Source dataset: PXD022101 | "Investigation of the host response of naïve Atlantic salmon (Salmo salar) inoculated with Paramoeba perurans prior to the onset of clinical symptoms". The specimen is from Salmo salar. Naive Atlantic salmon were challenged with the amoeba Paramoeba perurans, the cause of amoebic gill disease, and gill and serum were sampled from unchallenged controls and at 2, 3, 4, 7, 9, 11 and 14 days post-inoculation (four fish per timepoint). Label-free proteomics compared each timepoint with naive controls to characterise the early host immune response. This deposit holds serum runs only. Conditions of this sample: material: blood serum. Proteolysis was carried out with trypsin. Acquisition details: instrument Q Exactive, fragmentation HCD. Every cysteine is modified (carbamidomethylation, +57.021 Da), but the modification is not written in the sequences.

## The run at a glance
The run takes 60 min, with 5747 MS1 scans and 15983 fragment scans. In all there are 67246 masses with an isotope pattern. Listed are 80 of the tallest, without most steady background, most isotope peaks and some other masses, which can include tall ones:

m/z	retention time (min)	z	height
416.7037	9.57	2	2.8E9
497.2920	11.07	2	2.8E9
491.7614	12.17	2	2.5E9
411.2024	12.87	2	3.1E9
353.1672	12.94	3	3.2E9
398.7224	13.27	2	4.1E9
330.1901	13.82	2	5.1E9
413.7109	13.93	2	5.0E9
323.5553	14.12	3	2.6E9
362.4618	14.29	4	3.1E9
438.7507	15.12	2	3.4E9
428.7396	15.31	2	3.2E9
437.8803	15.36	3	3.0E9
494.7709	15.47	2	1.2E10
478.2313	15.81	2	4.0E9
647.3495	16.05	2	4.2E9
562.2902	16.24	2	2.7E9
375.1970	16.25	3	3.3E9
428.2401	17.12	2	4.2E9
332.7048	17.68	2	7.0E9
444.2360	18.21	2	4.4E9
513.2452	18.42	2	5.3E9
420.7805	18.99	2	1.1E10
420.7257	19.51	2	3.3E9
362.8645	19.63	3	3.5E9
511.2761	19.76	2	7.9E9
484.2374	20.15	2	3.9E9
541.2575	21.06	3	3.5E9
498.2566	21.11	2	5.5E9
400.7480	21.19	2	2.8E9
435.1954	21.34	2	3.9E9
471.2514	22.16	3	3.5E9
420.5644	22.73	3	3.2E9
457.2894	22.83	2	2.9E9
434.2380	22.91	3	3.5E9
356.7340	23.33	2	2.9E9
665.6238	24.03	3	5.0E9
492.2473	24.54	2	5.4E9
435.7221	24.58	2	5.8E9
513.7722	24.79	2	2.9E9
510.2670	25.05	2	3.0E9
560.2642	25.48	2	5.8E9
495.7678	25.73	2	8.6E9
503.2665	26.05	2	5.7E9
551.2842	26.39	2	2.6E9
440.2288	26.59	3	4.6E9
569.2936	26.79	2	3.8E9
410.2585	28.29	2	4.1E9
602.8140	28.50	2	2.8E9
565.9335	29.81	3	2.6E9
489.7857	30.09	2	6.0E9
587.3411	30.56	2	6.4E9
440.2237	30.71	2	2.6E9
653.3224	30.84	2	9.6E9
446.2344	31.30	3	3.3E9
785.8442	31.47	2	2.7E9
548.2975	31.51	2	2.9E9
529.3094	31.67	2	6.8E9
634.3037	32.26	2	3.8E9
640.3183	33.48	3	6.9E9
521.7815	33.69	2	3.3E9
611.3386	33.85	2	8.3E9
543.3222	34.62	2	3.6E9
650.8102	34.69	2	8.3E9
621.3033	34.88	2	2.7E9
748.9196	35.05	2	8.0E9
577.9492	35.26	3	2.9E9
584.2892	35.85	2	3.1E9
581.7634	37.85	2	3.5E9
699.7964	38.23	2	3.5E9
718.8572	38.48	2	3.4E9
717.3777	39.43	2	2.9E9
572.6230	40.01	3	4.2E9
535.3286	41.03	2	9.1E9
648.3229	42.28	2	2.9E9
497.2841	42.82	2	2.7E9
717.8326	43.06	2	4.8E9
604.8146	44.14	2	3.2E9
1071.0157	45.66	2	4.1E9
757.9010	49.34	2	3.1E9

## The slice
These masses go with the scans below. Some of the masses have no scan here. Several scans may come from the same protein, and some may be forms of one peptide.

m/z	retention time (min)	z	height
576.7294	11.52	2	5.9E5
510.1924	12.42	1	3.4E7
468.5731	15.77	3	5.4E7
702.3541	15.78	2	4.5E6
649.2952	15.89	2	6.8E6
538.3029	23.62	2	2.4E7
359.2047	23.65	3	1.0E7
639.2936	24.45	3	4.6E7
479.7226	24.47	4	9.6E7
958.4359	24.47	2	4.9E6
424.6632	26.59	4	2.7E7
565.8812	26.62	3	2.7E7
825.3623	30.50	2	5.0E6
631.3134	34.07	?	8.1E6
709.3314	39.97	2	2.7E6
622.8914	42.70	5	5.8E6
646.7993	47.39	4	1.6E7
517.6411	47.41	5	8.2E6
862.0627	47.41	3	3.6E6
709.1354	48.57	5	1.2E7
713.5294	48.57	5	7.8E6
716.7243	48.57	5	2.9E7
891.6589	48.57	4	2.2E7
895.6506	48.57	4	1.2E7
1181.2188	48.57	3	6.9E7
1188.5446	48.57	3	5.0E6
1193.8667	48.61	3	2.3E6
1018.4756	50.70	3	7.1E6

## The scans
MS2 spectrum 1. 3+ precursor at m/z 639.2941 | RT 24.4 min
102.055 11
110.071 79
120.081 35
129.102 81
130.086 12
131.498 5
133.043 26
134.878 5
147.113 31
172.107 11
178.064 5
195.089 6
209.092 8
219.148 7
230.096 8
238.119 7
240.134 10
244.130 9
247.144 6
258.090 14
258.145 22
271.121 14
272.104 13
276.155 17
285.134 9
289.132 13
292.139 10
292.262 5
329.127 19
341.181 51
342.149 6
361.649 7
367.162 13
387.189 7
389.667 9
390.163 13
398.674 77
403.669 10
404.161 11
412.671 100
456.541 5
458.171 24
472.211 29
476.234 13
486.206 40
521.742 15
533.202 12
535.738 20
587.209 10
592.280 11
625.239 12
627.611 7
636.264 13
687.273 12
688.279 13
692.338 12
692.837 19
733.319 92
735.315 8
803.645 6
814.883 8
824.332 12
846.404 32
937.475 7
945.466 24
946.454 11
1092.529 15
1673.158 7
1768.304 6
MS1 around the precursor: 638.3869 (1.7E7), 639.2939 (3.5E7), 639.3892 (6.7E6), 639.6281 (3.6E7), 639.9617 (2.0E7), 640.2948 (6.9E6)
Sequence: CKDEPGHFVLPCAEEK
Assignment confidence: very high, 99%
Source protein: Albumin 2 (alb2, Q03156)
Peak assignments: imm. E (102.06); imm. H (110.07); imm. F (120.08); y1-18 (129.10); y1-17 (130.09); a1 (133.04); y1 (147.11); int. GH (195.09); int. FV-28 (219.15); int. PC-28 (230.10); int. KD (244.13); int. FV (247.14); int. PC (258.09); y2-18 (258.15); b2-18 (271.12); b2-17 (272.10); y2 (276.16); int. HF (285.13); b2 (289.13); int. PGH (292.14); int. PCA (329.13); y6^2 (367.16); y3-18 (387.19); b7-18^2 (403.67); b3 (404.16); b7^2 (412.67); int. PCAE (458.17); y4 (476.23); b8^2 (486.21); b4 (533.20); b9^2 (535.74); int. PCAEE (587.21); b10^2 (592.28); y5 (636.26); b6 (687.27); y12^2 (692.34); y12^2 iso1 (692.84); y6 (733.32); b7 (824.33); y7 (846.40); y8 (945.47); y9 (1092.53)

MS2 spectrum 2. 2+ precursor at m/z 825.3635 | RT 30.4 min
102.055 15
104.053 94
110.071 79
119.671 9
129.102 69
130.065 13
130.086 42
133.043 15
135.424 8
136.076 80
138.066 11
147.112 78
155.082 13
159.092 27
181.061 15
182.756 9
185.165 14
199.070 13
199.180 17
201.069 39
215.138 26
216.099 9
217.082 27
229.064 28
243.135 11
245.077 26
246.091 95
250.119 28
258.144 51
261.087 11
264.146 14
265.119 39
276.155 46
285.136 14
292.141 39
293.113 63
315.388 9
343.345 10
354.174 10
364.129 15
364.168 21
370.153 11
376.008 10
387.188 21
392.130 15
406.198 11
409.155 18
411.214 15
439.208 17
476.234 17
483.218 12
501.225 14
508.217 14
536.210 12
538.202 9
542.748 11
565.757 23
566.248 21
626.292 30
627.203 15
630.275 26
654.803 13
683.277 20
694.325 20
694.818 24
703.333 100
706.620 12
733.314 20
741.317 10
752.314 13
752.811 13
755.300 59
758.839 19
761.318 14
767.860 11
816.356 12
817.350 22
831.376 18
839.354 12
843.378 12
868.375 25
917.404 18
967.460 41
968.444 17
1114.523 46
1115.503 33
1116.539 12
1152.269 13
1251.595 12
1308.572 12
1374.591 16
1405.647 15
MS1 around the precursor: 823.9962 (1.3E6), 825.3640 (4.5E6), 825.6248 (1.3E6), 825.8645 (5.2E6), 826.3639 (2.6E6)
Sequence: no reliable match

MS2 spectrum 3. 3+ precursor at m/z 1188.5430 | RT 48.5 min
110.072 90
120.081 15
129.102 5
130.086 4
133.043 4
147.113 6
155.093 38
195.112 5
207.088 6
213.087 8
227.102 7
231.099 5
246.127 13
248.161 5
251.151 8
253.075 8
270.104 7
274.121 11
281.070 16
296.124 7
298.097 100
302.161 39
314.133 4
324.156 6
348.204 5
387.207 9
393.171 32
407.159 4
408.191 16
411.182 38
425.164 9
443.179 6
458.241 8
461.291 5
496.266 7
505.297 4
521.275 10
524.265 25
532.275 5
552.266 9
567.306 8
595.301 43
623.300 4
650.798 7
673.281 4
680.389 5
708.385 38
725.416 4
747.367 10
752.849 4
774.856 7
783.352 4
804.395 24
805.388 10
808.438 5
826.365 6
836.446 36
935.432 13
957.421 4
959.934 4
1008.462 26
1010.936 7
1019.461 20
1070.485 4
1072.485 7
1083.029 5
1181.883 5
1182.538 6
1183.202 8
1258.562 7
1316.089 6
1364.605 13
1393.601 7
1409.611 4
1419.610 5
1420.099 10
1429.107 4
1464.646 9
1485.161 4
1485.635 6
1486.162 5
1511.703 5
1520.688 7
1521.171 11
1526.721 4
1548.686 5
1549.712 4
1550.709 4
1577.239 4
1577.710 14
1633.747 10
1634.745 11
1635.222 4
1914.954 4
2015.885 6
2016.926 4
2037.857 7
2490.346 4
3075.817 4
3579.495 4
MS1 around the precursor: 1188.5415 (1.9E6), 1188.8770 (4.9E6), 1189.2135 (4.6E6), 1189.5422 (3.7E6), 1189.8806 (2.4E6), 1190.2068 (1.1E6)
Sequence: HCILAIQPDTEFTPPELDASSFHMGPELCTK with a sodium ion in place of a proton (+21.982 Da); the site is not settled
Assignment confidence: high, 90%
Source protein: Albumin 2 (alb2, Q03156) (or a close relative)
Peak assignments: imm. H (110.07); imm. F (120.08); y1-18 (129.10); y1-17 (130.09); imm. C(cam) (133.04); y1 (147.11); int. PP (195.11); int. PD (213.09); int. PE (227.10); int. CI-28 (246.13); y2 (248.16); a2 (270.10); int. CI (274.12); int. PDT-18 (296.12); b2 (298.10); int. PDT (314.13); int. PPE (324.16); int. CIL (387.21); b3-18 (393.17); y3 (408.19); b3 (411.18); b8-18^2 (458.24); a4 (496.27); y4 (521.28); b4 (524.27); int. PPELD (552.27); a5 (567.31); b5 (595.30); int. PPELDA (623.30); b11^2 (650.80); a6 (680.39); b6 (708.39); y6 (747.37); b13^2 (774.86); y7 (804.40); b7 (836.45); y8 (935.43); y17^2 (959.93); y18^2 (1008.46); y9 (1072.49); parent-18^3 (1182.54); y22^2 (1258.56); y23^2 (1316.09); y24^2 (1364.61); y12 (1393.60); y25-18^2 (1419.61); y25-17^2 (1420.10); y13 (1464.65); y26^2 (1485.16); y27-18^2 (1511.70); y27^2 (1520.69); b13 (1548.69); y28^2 (1577.24); y29^2 (1633.75); y18 (2015.89)

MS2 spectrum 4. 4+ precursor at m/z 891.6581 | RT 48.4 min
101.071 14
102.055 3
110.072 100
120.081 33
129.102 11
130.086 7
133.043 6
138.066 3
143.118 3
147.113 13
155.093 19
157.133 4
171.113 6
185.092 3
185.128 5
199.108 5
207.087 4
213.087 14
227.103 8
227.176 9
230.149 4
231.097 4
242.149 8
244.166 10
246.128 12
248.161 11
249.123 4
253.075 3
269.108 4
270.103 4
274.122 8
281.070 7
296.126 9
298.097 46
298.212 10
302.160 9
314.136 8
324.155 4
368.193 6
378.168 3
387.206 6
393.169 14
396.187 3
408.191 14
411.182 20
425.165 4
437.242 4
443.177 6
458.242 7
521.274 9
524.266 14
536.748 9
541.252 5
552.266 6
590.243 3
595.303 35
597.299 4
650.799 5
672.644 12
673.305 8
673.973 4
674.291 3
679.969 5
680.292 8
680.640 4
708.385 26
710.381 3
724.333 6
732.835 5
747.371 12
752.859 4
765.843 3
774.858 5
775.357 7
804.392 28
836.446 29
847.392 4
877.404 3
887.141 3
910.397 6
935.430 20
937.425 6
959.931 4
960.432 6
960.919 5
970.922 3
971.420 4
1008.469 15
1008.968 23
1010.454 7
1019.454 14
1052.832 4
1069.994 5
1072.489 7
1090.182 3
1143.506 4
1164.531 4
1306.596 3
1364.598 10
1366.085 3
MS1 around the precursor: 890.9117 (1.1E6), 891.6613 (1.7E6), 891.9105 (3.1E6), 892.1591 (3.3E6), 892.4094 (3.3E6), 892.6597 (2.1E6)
Same neutral mass as scan 3, at another charge and at about the same time. Recurring here: scan 3's y4, y6, y7, y8, y9, y17^2, y18^2 and y24^2.
Sequence: HCILAIQPDTEFTPPELDASSFHMGPELCTK with a sodium ion in place of a proton (+21.982 Da); the site is not settled
Assignment confidence: high, 90%
Source protein: Albumin 2 (alb2, Q03156) (or a close relative)
Peak assignments: imm. Q (101.07); imm. E (102.06); imm. H (110.07); imm. F (120.08); y1-18 (129.10); y1-17 (130.09); imm. C(cam) (133.04); y1 (147.11); int. LA-28 (157.13); int. TP-28 (171.11); int. PD-28 (185.09); int. LA (185.13); int. TP (199.11); int. PD (213.09); int. PE (227.10); int. IL (227.18); y2-18 (230.15); int. IQ (242.15); int. CI-28 (246.13); y2 (248.16); int. FT (249.12); int. HM (269.11); a2 (270.10); int. CI (274.12); int. PDT-18 (296.13); b2 (298.10); int. ILA (298.21); int. PDT (314.14); int. PPE (324.16); int. CIL (387.21); b3-18 (393.17); y3 (408.19); b3 (411.18); int. PPEL (437.24); b8-18^2 (458.24); y4 (521.27); b4 (524.27); y9^2 (536.75); int. PPELD (552.27); b5 (595.30); b11^2 (650.80); y18^3 (672.64); b6 (708.39); b12^2 (724.33); y13^2 (732.84); y6 (747.37); b13^2 (774.86); b13^2 iso1 (775.36); y7 (804.39); b7 (836.45); y8 (935.43); y17^2 (959.93); y17^2 iso1 (960.43); y18^2 (1008.47); y18^2 iso1 (1008.97); y9 (1072.49); b21-17^2 (1164.53); y11 (1306.60); y24^2 (1364.60)

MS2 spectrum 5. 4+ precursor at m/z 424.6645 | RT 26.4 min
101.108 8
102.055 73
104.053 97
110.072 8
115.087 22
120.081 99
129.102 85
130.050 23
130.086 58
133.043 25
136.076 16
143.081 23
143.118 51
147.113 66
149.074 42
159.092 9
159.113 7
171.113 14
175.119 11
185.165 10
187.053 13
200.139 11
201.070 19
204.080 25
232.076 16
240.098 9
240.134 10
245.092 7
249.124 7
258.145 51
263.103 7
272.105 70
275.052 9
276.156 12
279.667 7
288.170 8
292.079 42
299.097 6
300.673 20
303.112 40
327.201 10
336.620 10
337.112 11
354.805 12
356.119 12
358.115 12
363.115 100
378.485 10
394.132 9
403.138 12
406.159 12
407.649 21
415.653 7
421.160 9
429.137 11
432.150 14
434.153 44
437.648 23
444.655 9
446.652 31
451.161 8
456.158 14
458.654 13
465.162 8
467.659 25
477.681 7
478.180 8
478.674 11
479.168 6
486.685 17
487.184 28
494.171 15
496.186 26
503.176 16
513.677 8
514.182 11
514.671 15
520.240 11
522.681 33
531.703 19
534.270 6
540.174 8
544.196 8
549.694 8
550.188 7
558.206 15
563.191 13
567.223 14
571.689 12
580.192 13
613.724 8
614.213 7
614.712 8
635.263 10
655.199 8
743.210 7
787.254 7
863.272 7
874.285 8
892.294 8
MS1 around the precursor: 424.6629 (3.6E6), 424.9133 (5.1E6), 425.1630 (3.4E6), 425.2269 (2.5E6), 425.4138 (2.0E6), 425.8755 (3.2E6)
Sequence: MCAAEAAVSDDNFEK plus a potassium ion in place of a proton (+37.956 Da), site not determined
Assignment confidence: high, 90%
Source protein: Albumin 2 (alb2, Q03156)
Peak assignments: imm. K (101.11); imm. E (102.06); imm. M (104.05); int. AA-28 (115.09); imm. F (120.08); y1-18 (129.10); y1-17 (130.09); imm. C(cam) (133.04); int. AA (143.08); int. AV-28 (143.12); y1 (147.11); int. AV (171.11); int. CA-28 (204.08); int. CA (232.08); y2-18 (258.15); y2 (276.16); b2 (292.08); int. CAA (303.11); y5-18^2 (336.62); y5-17^2 (337.11); b3 (363.12); y6-18^2 (394.13); y6^2 (403.14); int. CAAE (432.15); b4 (434.15); y7-18^2 (437.65); y7^2 (446.65); y8-18^2 (487.18); y8^2 (496.19); y4-17 (520.24); y9^2 (531.70); b5 (563.19); y10^2 (567.22); y6-18 (787.25); y7-18 (874.29); y7 (892.29)

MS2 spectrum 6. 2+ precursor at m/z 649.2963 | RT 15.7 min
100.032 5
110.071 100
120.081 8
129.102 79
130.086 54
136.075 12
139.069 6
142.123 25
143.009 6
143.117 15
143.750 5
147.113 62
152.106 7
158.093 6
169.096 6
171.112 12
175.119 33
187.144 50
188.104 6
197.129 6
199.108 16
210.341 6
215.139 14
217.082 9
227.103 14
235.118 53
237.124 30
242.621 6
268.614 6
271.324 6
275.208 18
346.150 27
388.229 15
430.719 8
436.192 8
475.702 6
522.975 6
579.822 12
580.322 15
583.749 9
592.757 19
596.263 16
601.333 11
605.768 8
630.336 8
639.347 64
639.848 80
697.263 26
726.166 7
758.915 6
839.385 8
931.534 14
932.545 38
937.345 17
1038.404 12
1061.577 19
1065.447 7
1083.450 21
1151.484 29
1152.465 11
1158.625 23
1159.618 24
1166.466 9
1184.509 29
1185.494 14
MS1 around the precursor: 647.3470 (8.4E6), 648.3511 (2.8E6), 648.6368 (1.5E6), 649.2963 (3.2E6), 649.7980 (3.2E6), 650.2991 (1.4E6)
Sequence: ITDETDYYKK and a sodium ion in place of a proton (+21.982 Da), position not fixed by the fragments
Assignment confidence: high, 90%
Source protein: Albumin 2 (alb2, Q03156) (or a close relative)
Peak assignments: y1-18 (129.10); y1-17 (130.09); imm. Y (136.08); y1 (147.11); a2 (187.14); b2-18 (197.13); b2 (215.14); y2 (275.21); y9-18^2 (583.75); y9^2 (592.76); y4 (601.33); b6 (697.26); y6 (839.39); y8-18 (1065.45); y8 (1083.45); b9 (1151.48); y9 (1184.51)

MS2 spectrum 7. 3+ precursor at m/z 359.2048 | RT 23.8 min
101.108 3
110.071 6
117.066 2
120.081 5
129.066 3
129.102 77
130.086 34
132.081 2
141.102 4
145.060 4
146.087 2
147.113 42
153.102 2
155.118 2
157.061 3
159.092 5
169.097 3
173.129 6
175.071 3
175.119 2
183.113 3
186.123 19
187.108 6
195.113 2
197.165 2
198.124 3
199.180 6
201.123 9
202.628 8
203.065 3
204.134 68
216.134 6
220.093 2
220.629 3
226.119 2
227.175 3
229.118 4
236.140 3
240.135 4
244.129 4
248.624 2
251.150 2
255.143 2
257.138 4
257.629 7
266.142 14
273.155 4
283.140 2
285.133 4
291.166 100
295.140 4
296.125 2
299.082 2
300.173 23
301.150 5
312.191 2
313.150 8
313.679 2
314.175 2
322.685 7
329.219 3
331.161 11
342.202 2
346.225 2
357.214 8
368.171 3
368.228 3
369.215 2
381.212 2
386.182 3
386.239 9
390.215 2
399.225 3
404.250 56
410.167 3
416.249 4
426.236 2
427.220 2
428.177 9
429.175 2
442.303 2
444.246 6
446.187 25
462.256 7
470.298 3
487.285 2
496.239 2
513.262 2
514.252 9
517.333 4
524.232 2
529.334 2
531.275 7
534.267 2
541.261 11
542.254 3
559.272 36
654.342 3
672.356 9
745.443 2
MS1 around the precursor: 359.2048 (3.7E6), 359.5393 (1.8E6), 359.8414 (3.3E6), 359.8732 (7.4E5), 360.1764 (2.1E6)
Sequence: DSKDLLLSGK
Assignment confidence: very high, 99%
Source protein: Albumin 2 (alb2, Q03156) (or a close relative)
Peak assignments: imm. K (101.11); int. SG-28 (117.07); y1-18 (129.10); y1-17 (130.09); int. SG (145.06); y3^2 (146.09); y1 (147.11); int. LS-28 (173.13); a2 (175.07); int. LS-18 (183.11); y2-18 (186.12); y2-17 (187.11); int. SK-18 (198.12); int. LL-28 (199.18); int. LS (201.12); y4^2 (202.63); b2 (203.07); y2 (204.13); int. SK (216.13); int. LL (227.18); int. DL (229.12); int. KD (244.13); y3-18 (273.16); y3 (291.17); b3-18 (313.15); b3 (331.16); int. DLL (342.20); int. KDL (357.21); y4-18 (386.24); y4 (404.25); b4-18 (428.18); int. SKDL (444.25); b4 (446.19); int. KDLL (470.30); y5 (517.33); a5 (531.28); b5-18 (541.26); b5 (559.27); b6-18 (654.34); b6 (672.36); y7 (745.44)

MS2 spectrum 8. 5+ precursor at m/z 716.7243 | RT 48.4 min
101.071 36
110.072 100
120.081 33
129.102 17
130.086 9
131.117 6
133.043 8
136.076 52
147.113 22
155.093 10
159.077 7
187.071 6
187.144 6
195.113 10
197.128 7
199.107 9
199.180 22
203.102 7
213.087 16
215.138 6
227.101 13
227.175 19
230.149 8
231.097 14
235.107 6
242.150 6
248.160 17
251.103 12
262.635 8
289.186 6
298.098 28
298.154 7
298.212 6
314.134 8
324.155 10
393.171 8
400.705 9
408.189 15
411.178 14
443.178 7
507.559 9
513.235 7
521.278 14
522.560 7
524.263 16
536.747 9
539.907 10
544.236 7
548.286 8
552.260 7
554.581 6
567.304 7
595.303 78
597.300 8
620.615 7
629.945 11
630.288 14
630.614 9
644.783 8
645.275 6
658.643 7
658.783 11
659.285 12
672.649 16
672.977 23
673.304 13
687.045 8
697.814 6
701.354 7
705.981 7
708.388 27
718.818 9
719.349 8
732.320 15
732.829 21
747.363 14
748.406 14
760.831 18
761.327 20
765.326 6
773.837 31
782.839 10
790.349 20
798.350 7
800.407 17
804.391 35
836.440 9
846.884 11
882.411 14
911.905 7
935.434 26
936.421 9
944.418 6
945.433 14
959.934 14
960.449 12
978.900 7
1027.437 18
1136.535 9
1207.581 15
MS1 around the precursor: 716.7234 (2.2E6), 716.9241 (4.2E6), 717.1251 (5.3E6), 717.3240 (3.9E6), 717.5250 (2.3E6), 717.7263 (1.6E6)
Relative to scan 3, this peptide measures about 15.98 Da heavier. The peaks in common include scan 3's y1, y2, y3, y4, y6, y7, y8 and y17^2. Moved by the same mass, divided by the ion's charge: scan 3's b11^2 to 658.78, b13^2 to 782.84.
Sequence: HCILAIQPDTEFTPPELDASSFHMGPELCTK and a potassium ion in place of a proton (+37.956 Da), position not fixed by the fragments
Assignment confidence: high, 90%
Source protein: Albumin 2 (alb2, Q03156) (or a close relative)
Peak assignments: imm. Q (101.07); imm. H (110.07); imm. F (120.08); y1-18 (129.10); y1-17 (130.09); imm. C(cam) (133.04); y1 (147.11); int. AS (159.08); int. DA (187.07); int. PP (195.11); int. TP (199.11); int. IL-28 (199.18); int. TE-28 (203.10); int. TE-18 (213.09); int. PE (227.10); int. IL (227.18); y2-18 (230.15); int. TE (231.10); int. SF (235.11); int. IQ (242.15); y2 (248.16); b4^2 (262.64); b2 (298.10); b5^2 (298.15); int. ILA (298.21); int. PPE (324.16); b3-18 (393.17); y3 (408.19); b3 (411.18); y4 (521.28); b4 (524.26); y9^2 (536.75); a5 (567.30); b5 (595.30); y11-18^2 (644.78); y11-17^2 (645.28); b11^2 (658.78); b11^2 iso1 (659.29); y18^3 (672.65); b6 (708.39); b12^2 (732.32); y13^2 (732.83); y6 (747.36); b13-18^2 (773.84); b13^2 (782.84); y14^2 (790.35); y21^3 (798.35); y7 (804.39); b7 (836.44); y15^2 (846.88); y8 (935.43); b16^2 (944.42); y17^2 (959.93)

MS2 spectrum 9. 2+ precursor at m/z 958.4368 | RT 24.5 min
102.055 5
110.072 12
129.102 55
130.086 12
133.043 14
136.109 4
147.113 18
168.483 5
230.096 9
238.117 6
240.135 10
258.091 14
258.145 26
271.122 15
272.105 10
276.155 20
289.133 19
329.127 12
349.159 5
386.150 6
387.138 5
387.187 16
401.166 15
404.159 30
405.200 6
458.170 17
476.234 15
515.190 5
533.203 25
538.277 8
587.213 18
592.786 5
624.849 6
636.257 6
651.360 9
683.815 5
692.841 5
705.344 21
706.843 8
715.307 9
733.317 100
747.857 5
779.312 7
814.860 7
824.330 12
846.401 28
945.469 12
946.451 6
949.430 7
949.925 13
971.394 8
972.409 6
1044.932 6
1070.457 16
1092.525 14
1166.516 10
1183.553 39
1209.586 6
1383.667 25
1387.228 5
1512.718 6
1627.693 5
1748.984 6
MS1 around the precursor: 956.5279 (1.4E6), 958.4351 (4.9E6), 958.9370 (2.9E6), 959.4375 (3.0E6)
The same neutral mass as scan 1, at another charge and at about the same time. The peaks in common include that scan's y1, y2, y4, y5, y6, y7, y8 and y9.
Sequence: CKDEPGHFVLPCAEEK
Assignment confidence: very high, 99%
Source protein: Albumin 2 (alb2, Q03156)
Peak assignments: imm. E (102.06); imm. H (110.07); y1-18 (129.10); y1-17 (130.09); a1 (133.04); y1 (147.11); int. PC-28 (230.10); int. PC (258.09); y2-18 (258.15); b2-18 (271.12); b2-17 (272.11); y2 (276.16); b2 (289.13); int. PCA (329.13); b3-18 (386.15); y3-18 (387.19); b3 (404.16); y3 (405.20); int. PCAE (458.17); y4 (476.23); b4-18 (515.19); b4 (533.20); int. PGHFV (538.28); int. PCAEE (587.21); y5 (636.26); int. PGHFVL (651.36); y6-18 (715.31); y6 (733.32); y13-18^2 (747.86); b7 (824.33); y7 (846.40); y8 (945.47); parent-18^2 (949.43); parent-17^2 (949.93); b8 (971.39); y9 (1092.53); b10-17 (1166.52); b10 (1183.55); y12 (1383.67); y13 (1512.72)

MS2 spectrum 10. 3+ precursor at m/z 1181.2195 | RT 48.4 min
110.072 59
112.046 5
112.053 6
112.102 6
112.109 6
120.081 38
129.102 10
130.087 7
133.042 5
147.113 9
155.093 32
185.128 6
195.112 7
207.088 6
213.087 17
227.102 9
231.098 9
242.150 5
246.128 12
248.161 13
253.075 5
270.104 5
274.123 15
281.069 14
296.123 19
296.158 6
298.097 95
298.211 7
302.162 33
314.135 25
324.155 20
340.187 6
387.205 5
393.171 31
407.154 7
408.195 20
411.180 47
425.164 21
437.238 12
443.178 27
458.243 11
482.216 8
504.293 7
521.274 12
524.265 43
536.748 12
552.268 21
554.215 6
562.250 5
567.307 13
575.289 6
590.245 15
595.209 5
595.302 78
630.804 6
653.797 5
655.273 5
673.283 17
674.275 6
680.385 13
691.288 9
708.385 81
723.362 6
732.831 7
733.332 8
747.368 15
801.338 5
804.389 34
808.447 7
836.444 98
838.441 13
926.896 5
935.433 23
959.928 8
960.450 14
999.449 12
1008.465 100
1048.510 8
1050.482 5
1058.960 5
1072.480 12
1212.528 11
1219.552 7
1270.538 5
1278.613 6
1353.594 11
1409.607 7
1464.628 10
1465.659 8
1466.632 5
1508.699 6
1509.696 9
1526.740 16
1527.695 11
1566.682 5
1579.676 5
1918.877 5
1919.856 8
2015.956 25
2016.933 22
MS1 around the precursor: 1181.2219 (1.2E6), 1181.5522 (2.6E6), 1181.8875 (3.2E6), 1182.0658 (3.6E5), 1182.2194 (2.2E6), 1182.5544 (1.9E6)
Relative to scan 4, this peptide measures about 21.97 Da lighter. Shared peaks include scan 4's y6, y7, y8, y9, y9^2, y13^2, y17^2 and y18^2. Moved by the same mass, divided by the ion's charge: that scan's y24^2 to 1353.59.
Sequence: HCILAIQPDTEFTPPELDASSFHMGPELCTK
Assignment confidence: very high, 99%
Source protein: Albumin 2 (alb2, Q03156) (or a close relative)
Peak assignments: imm. H (110.07); imm. F (120.08); y1-18 (129.10); y1-17 (130.09); imm. C(cam) (133.04); y1 (147.11); int. LA (185.13); int. PP (195.11); int. PD (213.09); int. PE (227.10); int. TE (231.10); int. IQ (242.15); int. CI-28 (246.13); y2 (248.16); a2 (270.10); int. CI (274.12); int. PDT-18 (296.12); int. TPP (296.16); b2 (298.10); int. ILA (298.21); int. PDT (314.14); int. PPE (324.16); int. PEL (340.19); int. CIL (387.21); b3-18 (393.17); y3 (408.20); b3 (411.18); int. PPEL (437.24); int. PDTE (443.18); b8-18^2 (458.24); y4 (521.27); b4 (524.27); y9^2 (536.75); int. PPELD (552.27); a5 (567.31); b10^2 (575.29); int. PDTEF (590.25); b5 (595.30); b11-18^2 (630.80); y11^2 (653.80); int. PDTEFT (691.29); b6 (708.39); y13^2 (732.83); y13^2 iso1 (733.33); y6 (747.37); y7 (804.39); a7 (808.45); b7 (836.44); y8 (935.43); y17^2 (959.93); y18-18^2 (999.45); y18^2 (1008.47); b9 (1048.51); y19-17^2 (1050.48); y9 (1072.48); y10 (1219.55); b11 (1278.61); y24^2 (1353.59); y26-17^2 (1465.66); b13-18 (1508.70); y27^2 (1509.70); b13 (1526.74); y14 (1579.68); y17 (1918.88)

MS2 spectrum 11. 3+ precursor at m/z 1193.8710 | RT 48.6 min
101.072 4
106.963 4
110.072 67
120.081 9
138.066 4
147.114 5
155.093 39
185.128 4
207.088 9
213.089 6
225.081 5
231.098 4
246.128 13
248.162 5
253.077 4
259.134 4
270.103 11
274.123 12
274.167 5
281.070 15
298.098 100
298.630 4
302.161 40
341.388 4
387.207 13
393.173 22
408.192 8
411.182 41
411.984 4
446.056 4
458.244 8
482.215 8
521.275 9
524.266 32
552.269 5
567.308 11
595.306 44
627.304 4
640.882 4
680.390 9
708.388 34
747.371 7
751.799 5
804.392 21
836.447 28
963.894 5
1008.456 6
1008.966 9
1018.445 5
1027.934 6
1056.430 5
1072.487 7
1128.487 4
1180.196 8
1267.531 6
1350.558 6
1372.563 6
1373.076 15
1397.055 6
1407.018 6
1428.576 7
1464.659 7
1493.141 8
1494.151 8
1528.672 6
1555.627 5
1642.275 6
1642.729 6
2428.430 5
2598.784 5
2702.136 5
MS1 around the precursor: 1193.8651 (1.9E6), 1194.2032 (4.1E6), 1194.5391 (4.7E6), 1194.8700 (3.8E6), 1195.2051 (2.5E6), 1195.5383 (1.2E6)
Same neutral mass as scan 8, in a different charge state and at about the same time. Shared peaks include scan 8's b6, b7, y1, y2, y3, y4, y6 and y7.
Sequence: HCILAIQPDTEFTPPELDASSFHMGPELCTK with a potassium ion in place of a proton (+37.956 Da); the site is not settled
Assignment confidence: high, 90%
Source protein: Albumin 2 (alb2, Q03156) (or a close relative)
Peak assignments: imm. Q (101.07); imm. H (110.07); imm. F (120.08); y1 (147.11); int. LA (185.13); int. TE-18 (213.09); int. TE (231.10); int. CI-28 (246.13); y2 (248.16); a2 (270.10); int. CI (274.12); b2 (298.10); int. CIL (387.21); b3-18 (393.17); y3 (408.19); b3 (411.18); b8-18^2 (458.24); y4 (521.28); b4 (524.27); int. PPELD (552.27); a5 (567.31); b5 (595.31); a6 (680.39); b6 (708.39); y6 (747.37); y7 (804.39); b7 (836.45); y18^2 (1008.46); y18^2 iso1 (1008.97); y9 (1072.49); y13 (1464.66); y26^2 (1493.14); y27^2 (1528.67)

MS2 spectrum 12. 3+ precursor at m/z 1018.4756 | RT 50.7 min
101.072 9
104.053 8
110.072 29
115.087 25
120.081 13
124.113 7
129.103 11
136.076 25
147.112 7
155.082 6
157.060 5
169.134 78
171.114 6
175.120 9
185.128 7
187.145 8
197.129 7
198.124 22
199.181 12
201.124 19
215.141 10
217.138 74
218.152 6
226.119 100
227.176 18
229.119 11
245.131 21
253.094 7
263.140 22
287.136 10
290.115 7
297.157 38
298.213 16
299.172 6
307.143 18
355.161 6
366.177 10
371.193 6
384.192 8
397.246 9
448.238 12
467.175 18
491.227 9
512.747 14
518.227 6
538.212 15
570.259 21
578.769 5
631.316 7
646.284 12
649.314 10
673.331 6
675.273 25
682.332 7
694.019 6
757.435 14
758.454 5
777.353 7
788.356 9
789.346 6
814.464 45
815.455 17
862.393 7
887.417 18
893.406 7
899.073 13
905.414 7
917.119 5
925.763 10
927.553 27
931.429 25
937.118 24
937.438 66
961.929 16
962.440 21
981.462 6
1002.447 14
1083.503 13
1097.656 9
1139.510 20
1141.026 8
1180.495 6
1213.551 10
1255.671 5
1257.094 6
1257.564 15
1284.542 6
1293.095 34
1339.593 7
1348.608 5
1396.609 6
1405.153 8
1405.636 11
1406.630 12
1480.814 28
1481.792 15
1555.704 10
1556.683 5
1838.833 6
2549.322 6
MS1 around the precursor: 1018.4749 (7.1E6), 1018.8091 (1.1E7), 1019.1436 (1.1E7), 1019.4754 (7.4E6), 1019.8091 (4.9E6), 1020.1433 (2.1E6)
Sequence: IMPQASFDQLHMVSETVHDVLHACCK
Assignment confidence: very high, 99%
Source protein: Albumin 2 (alb2, Q03156) (or a close relative)
Peak assignments: imm. Q (101.07); imm. M (104.05); imm. H (110.07); imm. F (120.08); y1-18 (129.10); y1 (147.11); a2 (217.14); b2 (245.13); int. QAS (287.14); y2-17 (290.12); int. PQA (297.16); y2 (307.14); y3 (467.18); y4 (538.21); y9^2 (570.26); int. PQASFD (646.28); y5 (675.27); y6 (788.36); y7 (887.42); y15^2 (893.41); y16^2 (961.93); y8 (1002.45); y9 (1139.51); y20^2 (1213.55); y21^2 (1257.09); y24-17^2 (1396.61); y24^2 (1405.15); y13 (1555.70)

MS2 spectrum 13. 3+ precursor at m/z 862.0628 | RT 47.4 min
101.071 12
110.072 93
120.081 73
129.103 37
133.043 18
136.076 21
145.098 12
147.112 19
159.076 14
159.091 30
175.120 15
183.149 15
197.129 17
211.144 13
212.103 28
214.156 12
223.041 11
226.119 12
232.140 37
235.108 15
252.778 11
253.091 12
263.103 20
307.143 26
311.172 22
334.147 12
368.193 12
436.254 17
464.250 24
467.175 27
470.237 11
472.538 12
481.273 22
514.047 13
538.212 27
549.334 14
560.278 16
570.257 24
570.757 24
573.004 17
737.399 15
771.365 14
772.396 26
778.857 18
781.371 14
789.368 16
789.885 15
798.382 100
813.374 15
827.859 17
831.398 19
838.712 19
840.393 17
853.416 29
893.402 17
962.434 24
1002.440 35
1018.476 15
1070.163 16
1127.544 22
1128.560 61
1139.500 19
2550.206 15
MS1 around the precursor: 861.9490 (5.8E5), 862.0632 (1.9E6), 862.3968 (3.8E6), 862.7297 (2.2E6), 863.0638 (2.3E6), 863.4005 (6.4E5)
Relative to scan 12, the neutral mass is about 469.24 Da lighter. Recurring here: that scan's y1, y2, y3, y4, y8, y9, y9^2 and y15^2.
Sequence: ASFDQLHMVSETVHDVLHACCK
Assignment confidence: high, 90%
Source protein: Albumin 2 (alb2, Q03156) (or a close relative)
Peak assignments: imm. Q (101.07); imm. H (110.07); imm. F (120.08); y1-18 (129.10); imm. C(cam) (133.04); y1 (147.11); b2 (159.08); y2 (307.14); y3 (467.18); y4 (538.21); y9^2 (570.26); y9^2 iso1 (570.76); b7-18 (781.37); b15-18^2 (840.39); y15^2 (893.40); y8 (1002.44); y17^2 (1018.48); y9 (1139.50)

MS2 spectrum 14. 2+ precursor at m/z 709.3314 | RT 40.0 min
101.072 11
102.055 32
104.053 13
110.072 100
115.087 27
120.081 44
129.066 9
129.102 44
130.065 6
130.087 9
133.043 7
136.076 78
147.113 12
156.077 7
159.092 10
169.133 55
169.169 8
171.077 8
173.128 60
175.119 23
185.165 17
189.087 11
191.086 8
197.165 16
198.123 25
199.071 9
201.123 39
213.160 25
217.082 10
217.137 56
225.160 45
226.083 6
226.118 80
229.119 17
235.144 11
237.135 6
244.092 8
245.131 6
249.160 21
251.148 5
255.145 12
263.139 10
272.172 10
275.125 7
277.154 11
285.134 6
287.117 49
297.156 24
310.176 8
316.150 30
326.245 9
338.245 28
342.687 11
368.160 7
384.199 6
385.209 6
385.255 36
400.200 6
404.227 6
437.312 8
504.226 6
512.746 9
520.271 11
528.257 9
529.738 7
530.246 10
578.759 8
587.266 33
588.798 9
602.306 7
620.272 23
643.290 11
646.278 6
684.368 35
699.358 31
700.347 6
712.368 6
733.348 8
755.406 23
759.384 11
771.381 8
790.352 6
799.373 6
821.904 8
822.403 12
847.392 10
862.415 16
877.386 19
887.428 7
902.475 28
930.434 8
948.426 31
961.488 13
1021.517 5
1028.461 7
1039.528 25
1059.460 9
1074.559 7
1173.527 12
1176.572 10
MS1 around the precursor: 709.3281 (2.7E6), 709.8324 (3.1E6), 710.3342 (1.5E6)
Sequence: IMPQASFDQLHM
Assignment confidence: high, 95%
Source protein: Albumin 2 (alb2, Q03156) (or a close relative)
Peak assignments: imm. Q (101.07); imm. M (104.05); imm. H (110.07); imm. F (120.08); a2 (217.14); b2 (245.13); y2 (287.12); int. PQA (297.16); y3 (400.20); y4 (528.26); y9-18^2 (529.74); y10-17^2 (578.76); y10^2 (587.27); y5 (643.29); int. PQASFD (646.28); y6 (790.35); y7 (877.39); y8 (948.43); y9-17 (1059.46); y10 (1173.53)

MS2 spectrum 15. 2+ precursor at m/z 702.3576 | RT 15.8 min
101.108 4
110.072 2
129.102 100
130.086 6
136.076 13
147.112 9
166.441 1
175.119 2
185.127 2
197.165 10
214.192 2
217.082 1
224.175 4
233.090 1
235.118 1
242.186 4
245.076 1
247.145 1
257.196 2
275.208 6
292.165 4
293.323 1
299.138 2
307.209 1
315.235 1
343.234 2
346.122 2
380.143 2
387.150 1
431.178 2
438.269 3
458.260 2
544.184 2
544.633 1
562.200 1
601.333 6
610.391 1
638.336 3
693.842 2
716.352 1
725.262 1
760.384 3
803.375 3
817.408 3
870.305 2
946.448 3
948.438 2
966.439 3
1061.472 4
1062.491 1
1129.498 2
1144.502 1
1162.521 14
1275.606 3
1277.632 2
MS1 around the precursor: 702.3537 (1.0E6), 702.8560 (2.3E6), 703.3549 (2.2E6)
Relative to scan 6, the neutral mass is about 106.12 Da heavier. Recurring here: that scan's y1, y2 and y4. Moved by the same mass: that scan's b6 to 803.38 (b7 here).
Sequence: KITDETDYYKK
Assignment confidence: very high, 99%
Source protein: Albumin 2 (alb2, Q03156) (or a close relative)
Peak assignments: a1 (101.11); y1-18 (129.10); y1-17 (130.09); imm. Y (136.08); y1 (147.11); a2 (214.19); b2-18 (224.18); b2 (242.19); y2-18 (257.20); y2 (275.21); a3 (315.24); b3 (343.23); int. TDE (346.12); int. TDY (380.14); y3 (438.27); b4 (458.26); y4 (601.33); parent-17^2 (693.84); y5 (716.35); b7 (803.38); y6 (817.41); y7 (946.45); b8 (966.44); y8 (1061.47); b9 (1129.50); y9-18 (1144.50); y9 (1162.52); y10 (1275.61)

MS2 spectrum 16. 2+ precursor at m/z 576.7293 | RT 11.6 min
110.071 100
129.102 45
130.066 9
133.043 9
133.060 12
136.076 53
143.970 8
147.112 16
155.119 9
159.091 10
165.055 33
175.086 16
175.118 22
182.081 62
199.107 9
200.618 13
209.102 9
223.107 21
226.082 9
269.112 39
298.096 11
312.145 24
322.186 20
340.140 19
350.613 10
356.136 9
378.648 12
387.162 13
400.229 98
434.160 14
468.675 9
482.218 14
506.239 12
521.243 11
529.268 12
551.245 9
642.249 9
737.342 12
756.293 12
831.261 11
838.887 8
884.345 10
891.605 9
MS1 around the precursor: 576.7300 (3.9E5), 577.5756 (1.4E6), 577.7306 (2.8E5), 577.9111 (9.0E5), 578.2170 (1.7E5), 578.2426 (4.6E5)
Sequence: IAHCCNQSY
Assignment confidence: very high, 99%
Source protein: Albumin 2 (alb2, Q03156) (or a close relative)
Peak assignments: imm. H (110.07); imm. C(cam) (133.04); imm. Y (136.08); y1 (182.08); int. AH (209.10); y2 (269.11); int. HC (298.10); b3 (322.19); b6^2 (378.65); b7-17^2 (434.16); b4 (482.22); b5 (642.25); b6 (756.29); y6 (831.26); b7 (884.35)

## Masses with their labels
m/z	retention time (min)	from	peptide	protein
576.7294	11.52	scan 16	IAHCCNQSY	alb2 (or a close relative)
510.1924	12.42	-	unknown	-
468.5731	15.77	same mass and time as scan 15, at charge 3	KITDETDYYKK	alb2 (or a close relative)
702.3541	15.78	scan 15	KITDETDYYKK	alb2 (or a close relative)
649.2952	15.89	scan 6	ITDETDYYKK with a sodium ion in place of a proton (+21.982 Da); the site is not settled	alb2 (or a close relative)
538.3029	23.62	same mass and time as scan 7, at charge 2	DSKDLLLSGK	alb2 (or a close relative)
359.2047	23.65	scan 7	DSKDLLLSGK	alb2 (or a close relative)
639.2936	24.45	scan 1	CKDEPGHFVLPCAEEK	alb2
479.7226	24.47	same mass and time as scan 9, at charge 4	CKDEPGHFVLPCAEEK	alb2
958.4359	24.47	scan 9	CKDEPGHFVLPCAEEK	alb2
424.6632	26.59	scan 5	MCAAEAAVSDDNFEK with a potassium ion in place of a proton (+37.956 Da) (unlocalised)	alb2
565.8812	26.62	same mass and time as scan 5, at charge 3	MCAAEAAVSDDNFEK + a potassium ion in place of a proton (+37.956 Da) (site open)	alb2
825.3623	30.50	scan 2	unknown	-
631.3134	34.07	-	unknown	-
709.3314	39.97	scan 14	IMPQASFDQLHM	alb2 (or a close relative)
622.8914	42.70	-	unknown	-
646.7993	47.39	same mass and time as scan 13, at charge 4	ASFDQLHMVSETVHDVLHACCK	alb2 (or a close relative)
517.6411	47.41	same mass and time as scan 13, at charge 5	ASFDQLHMVSETVHDVLHACCK	alb2 (or a close relative)
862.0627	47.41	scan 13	ASFDQLHMVSETVHDVLHACCK	alb2 (or a close relative)
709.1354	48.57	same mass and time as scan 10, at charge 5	HCILAIQPDTEFTPPELDASSFHMGPELCTK	alb2 (or a close relative)
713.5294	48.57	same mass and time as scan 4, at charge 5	HCILAIQPDTEFTPPELDASSFHMGPELCTK with a sodium ion in place of a proton (+21.982 Da) (unlocalised)	alb2 (or a close relative)
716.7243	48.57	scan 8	HCILAIQPDTEFTPPELDASSFHMGPELCTK plus a potassium ion in place of a proton (+37.956 Da), site not determined	alb2 (or a close relative)
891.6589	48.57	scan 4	HCILAIQPDTEFTPPELDASSFHMGPELCTK plus a sodium ion in place of a proton (+21.982 Da), site not determined	alb2 (or a close relative)
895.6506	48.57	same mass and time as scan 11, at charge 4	HCILAIQPDTEFTPPELDASSFHMGPELCTK plus a potassium ion in place of a proton (+37.956 Da), site not determined	alb2 (or a close relative)
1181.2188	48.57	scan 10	HCILAIQPDTEFTPPELDASSFHMGPELCTK	alb2 (or a close relative)
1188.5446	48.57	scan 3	HCILAIQPDTEFTPPELDASSFHMGPELCTK plus a sodium ion in place of a proton (+21.982 Da), site not determined	alb2 (or a close relative)
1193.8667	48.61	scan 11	HCILAIQPDTEFTPPELDASSFHMGPELCTK with a potassium ion in place of a proton (+37.956 Da); the site is not settled	alb2 (or a close relative)
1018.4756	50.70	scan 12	IMPQASFDQLHMVSETVHDVLHACCK	alb2 (or a close relative)

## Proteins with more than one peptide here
- Scans 1, 3, 4, 5, 6, 7, 8, 9, 10, 11, 12, 13, 14, 15 and 16: 10 peptides of Albumin 2 (alb2, Q03156). These scans cover residues 402-427, 436-475, 496-504 and 509-549 of its 608 residues. 8 of the peptides could also come from a close relative.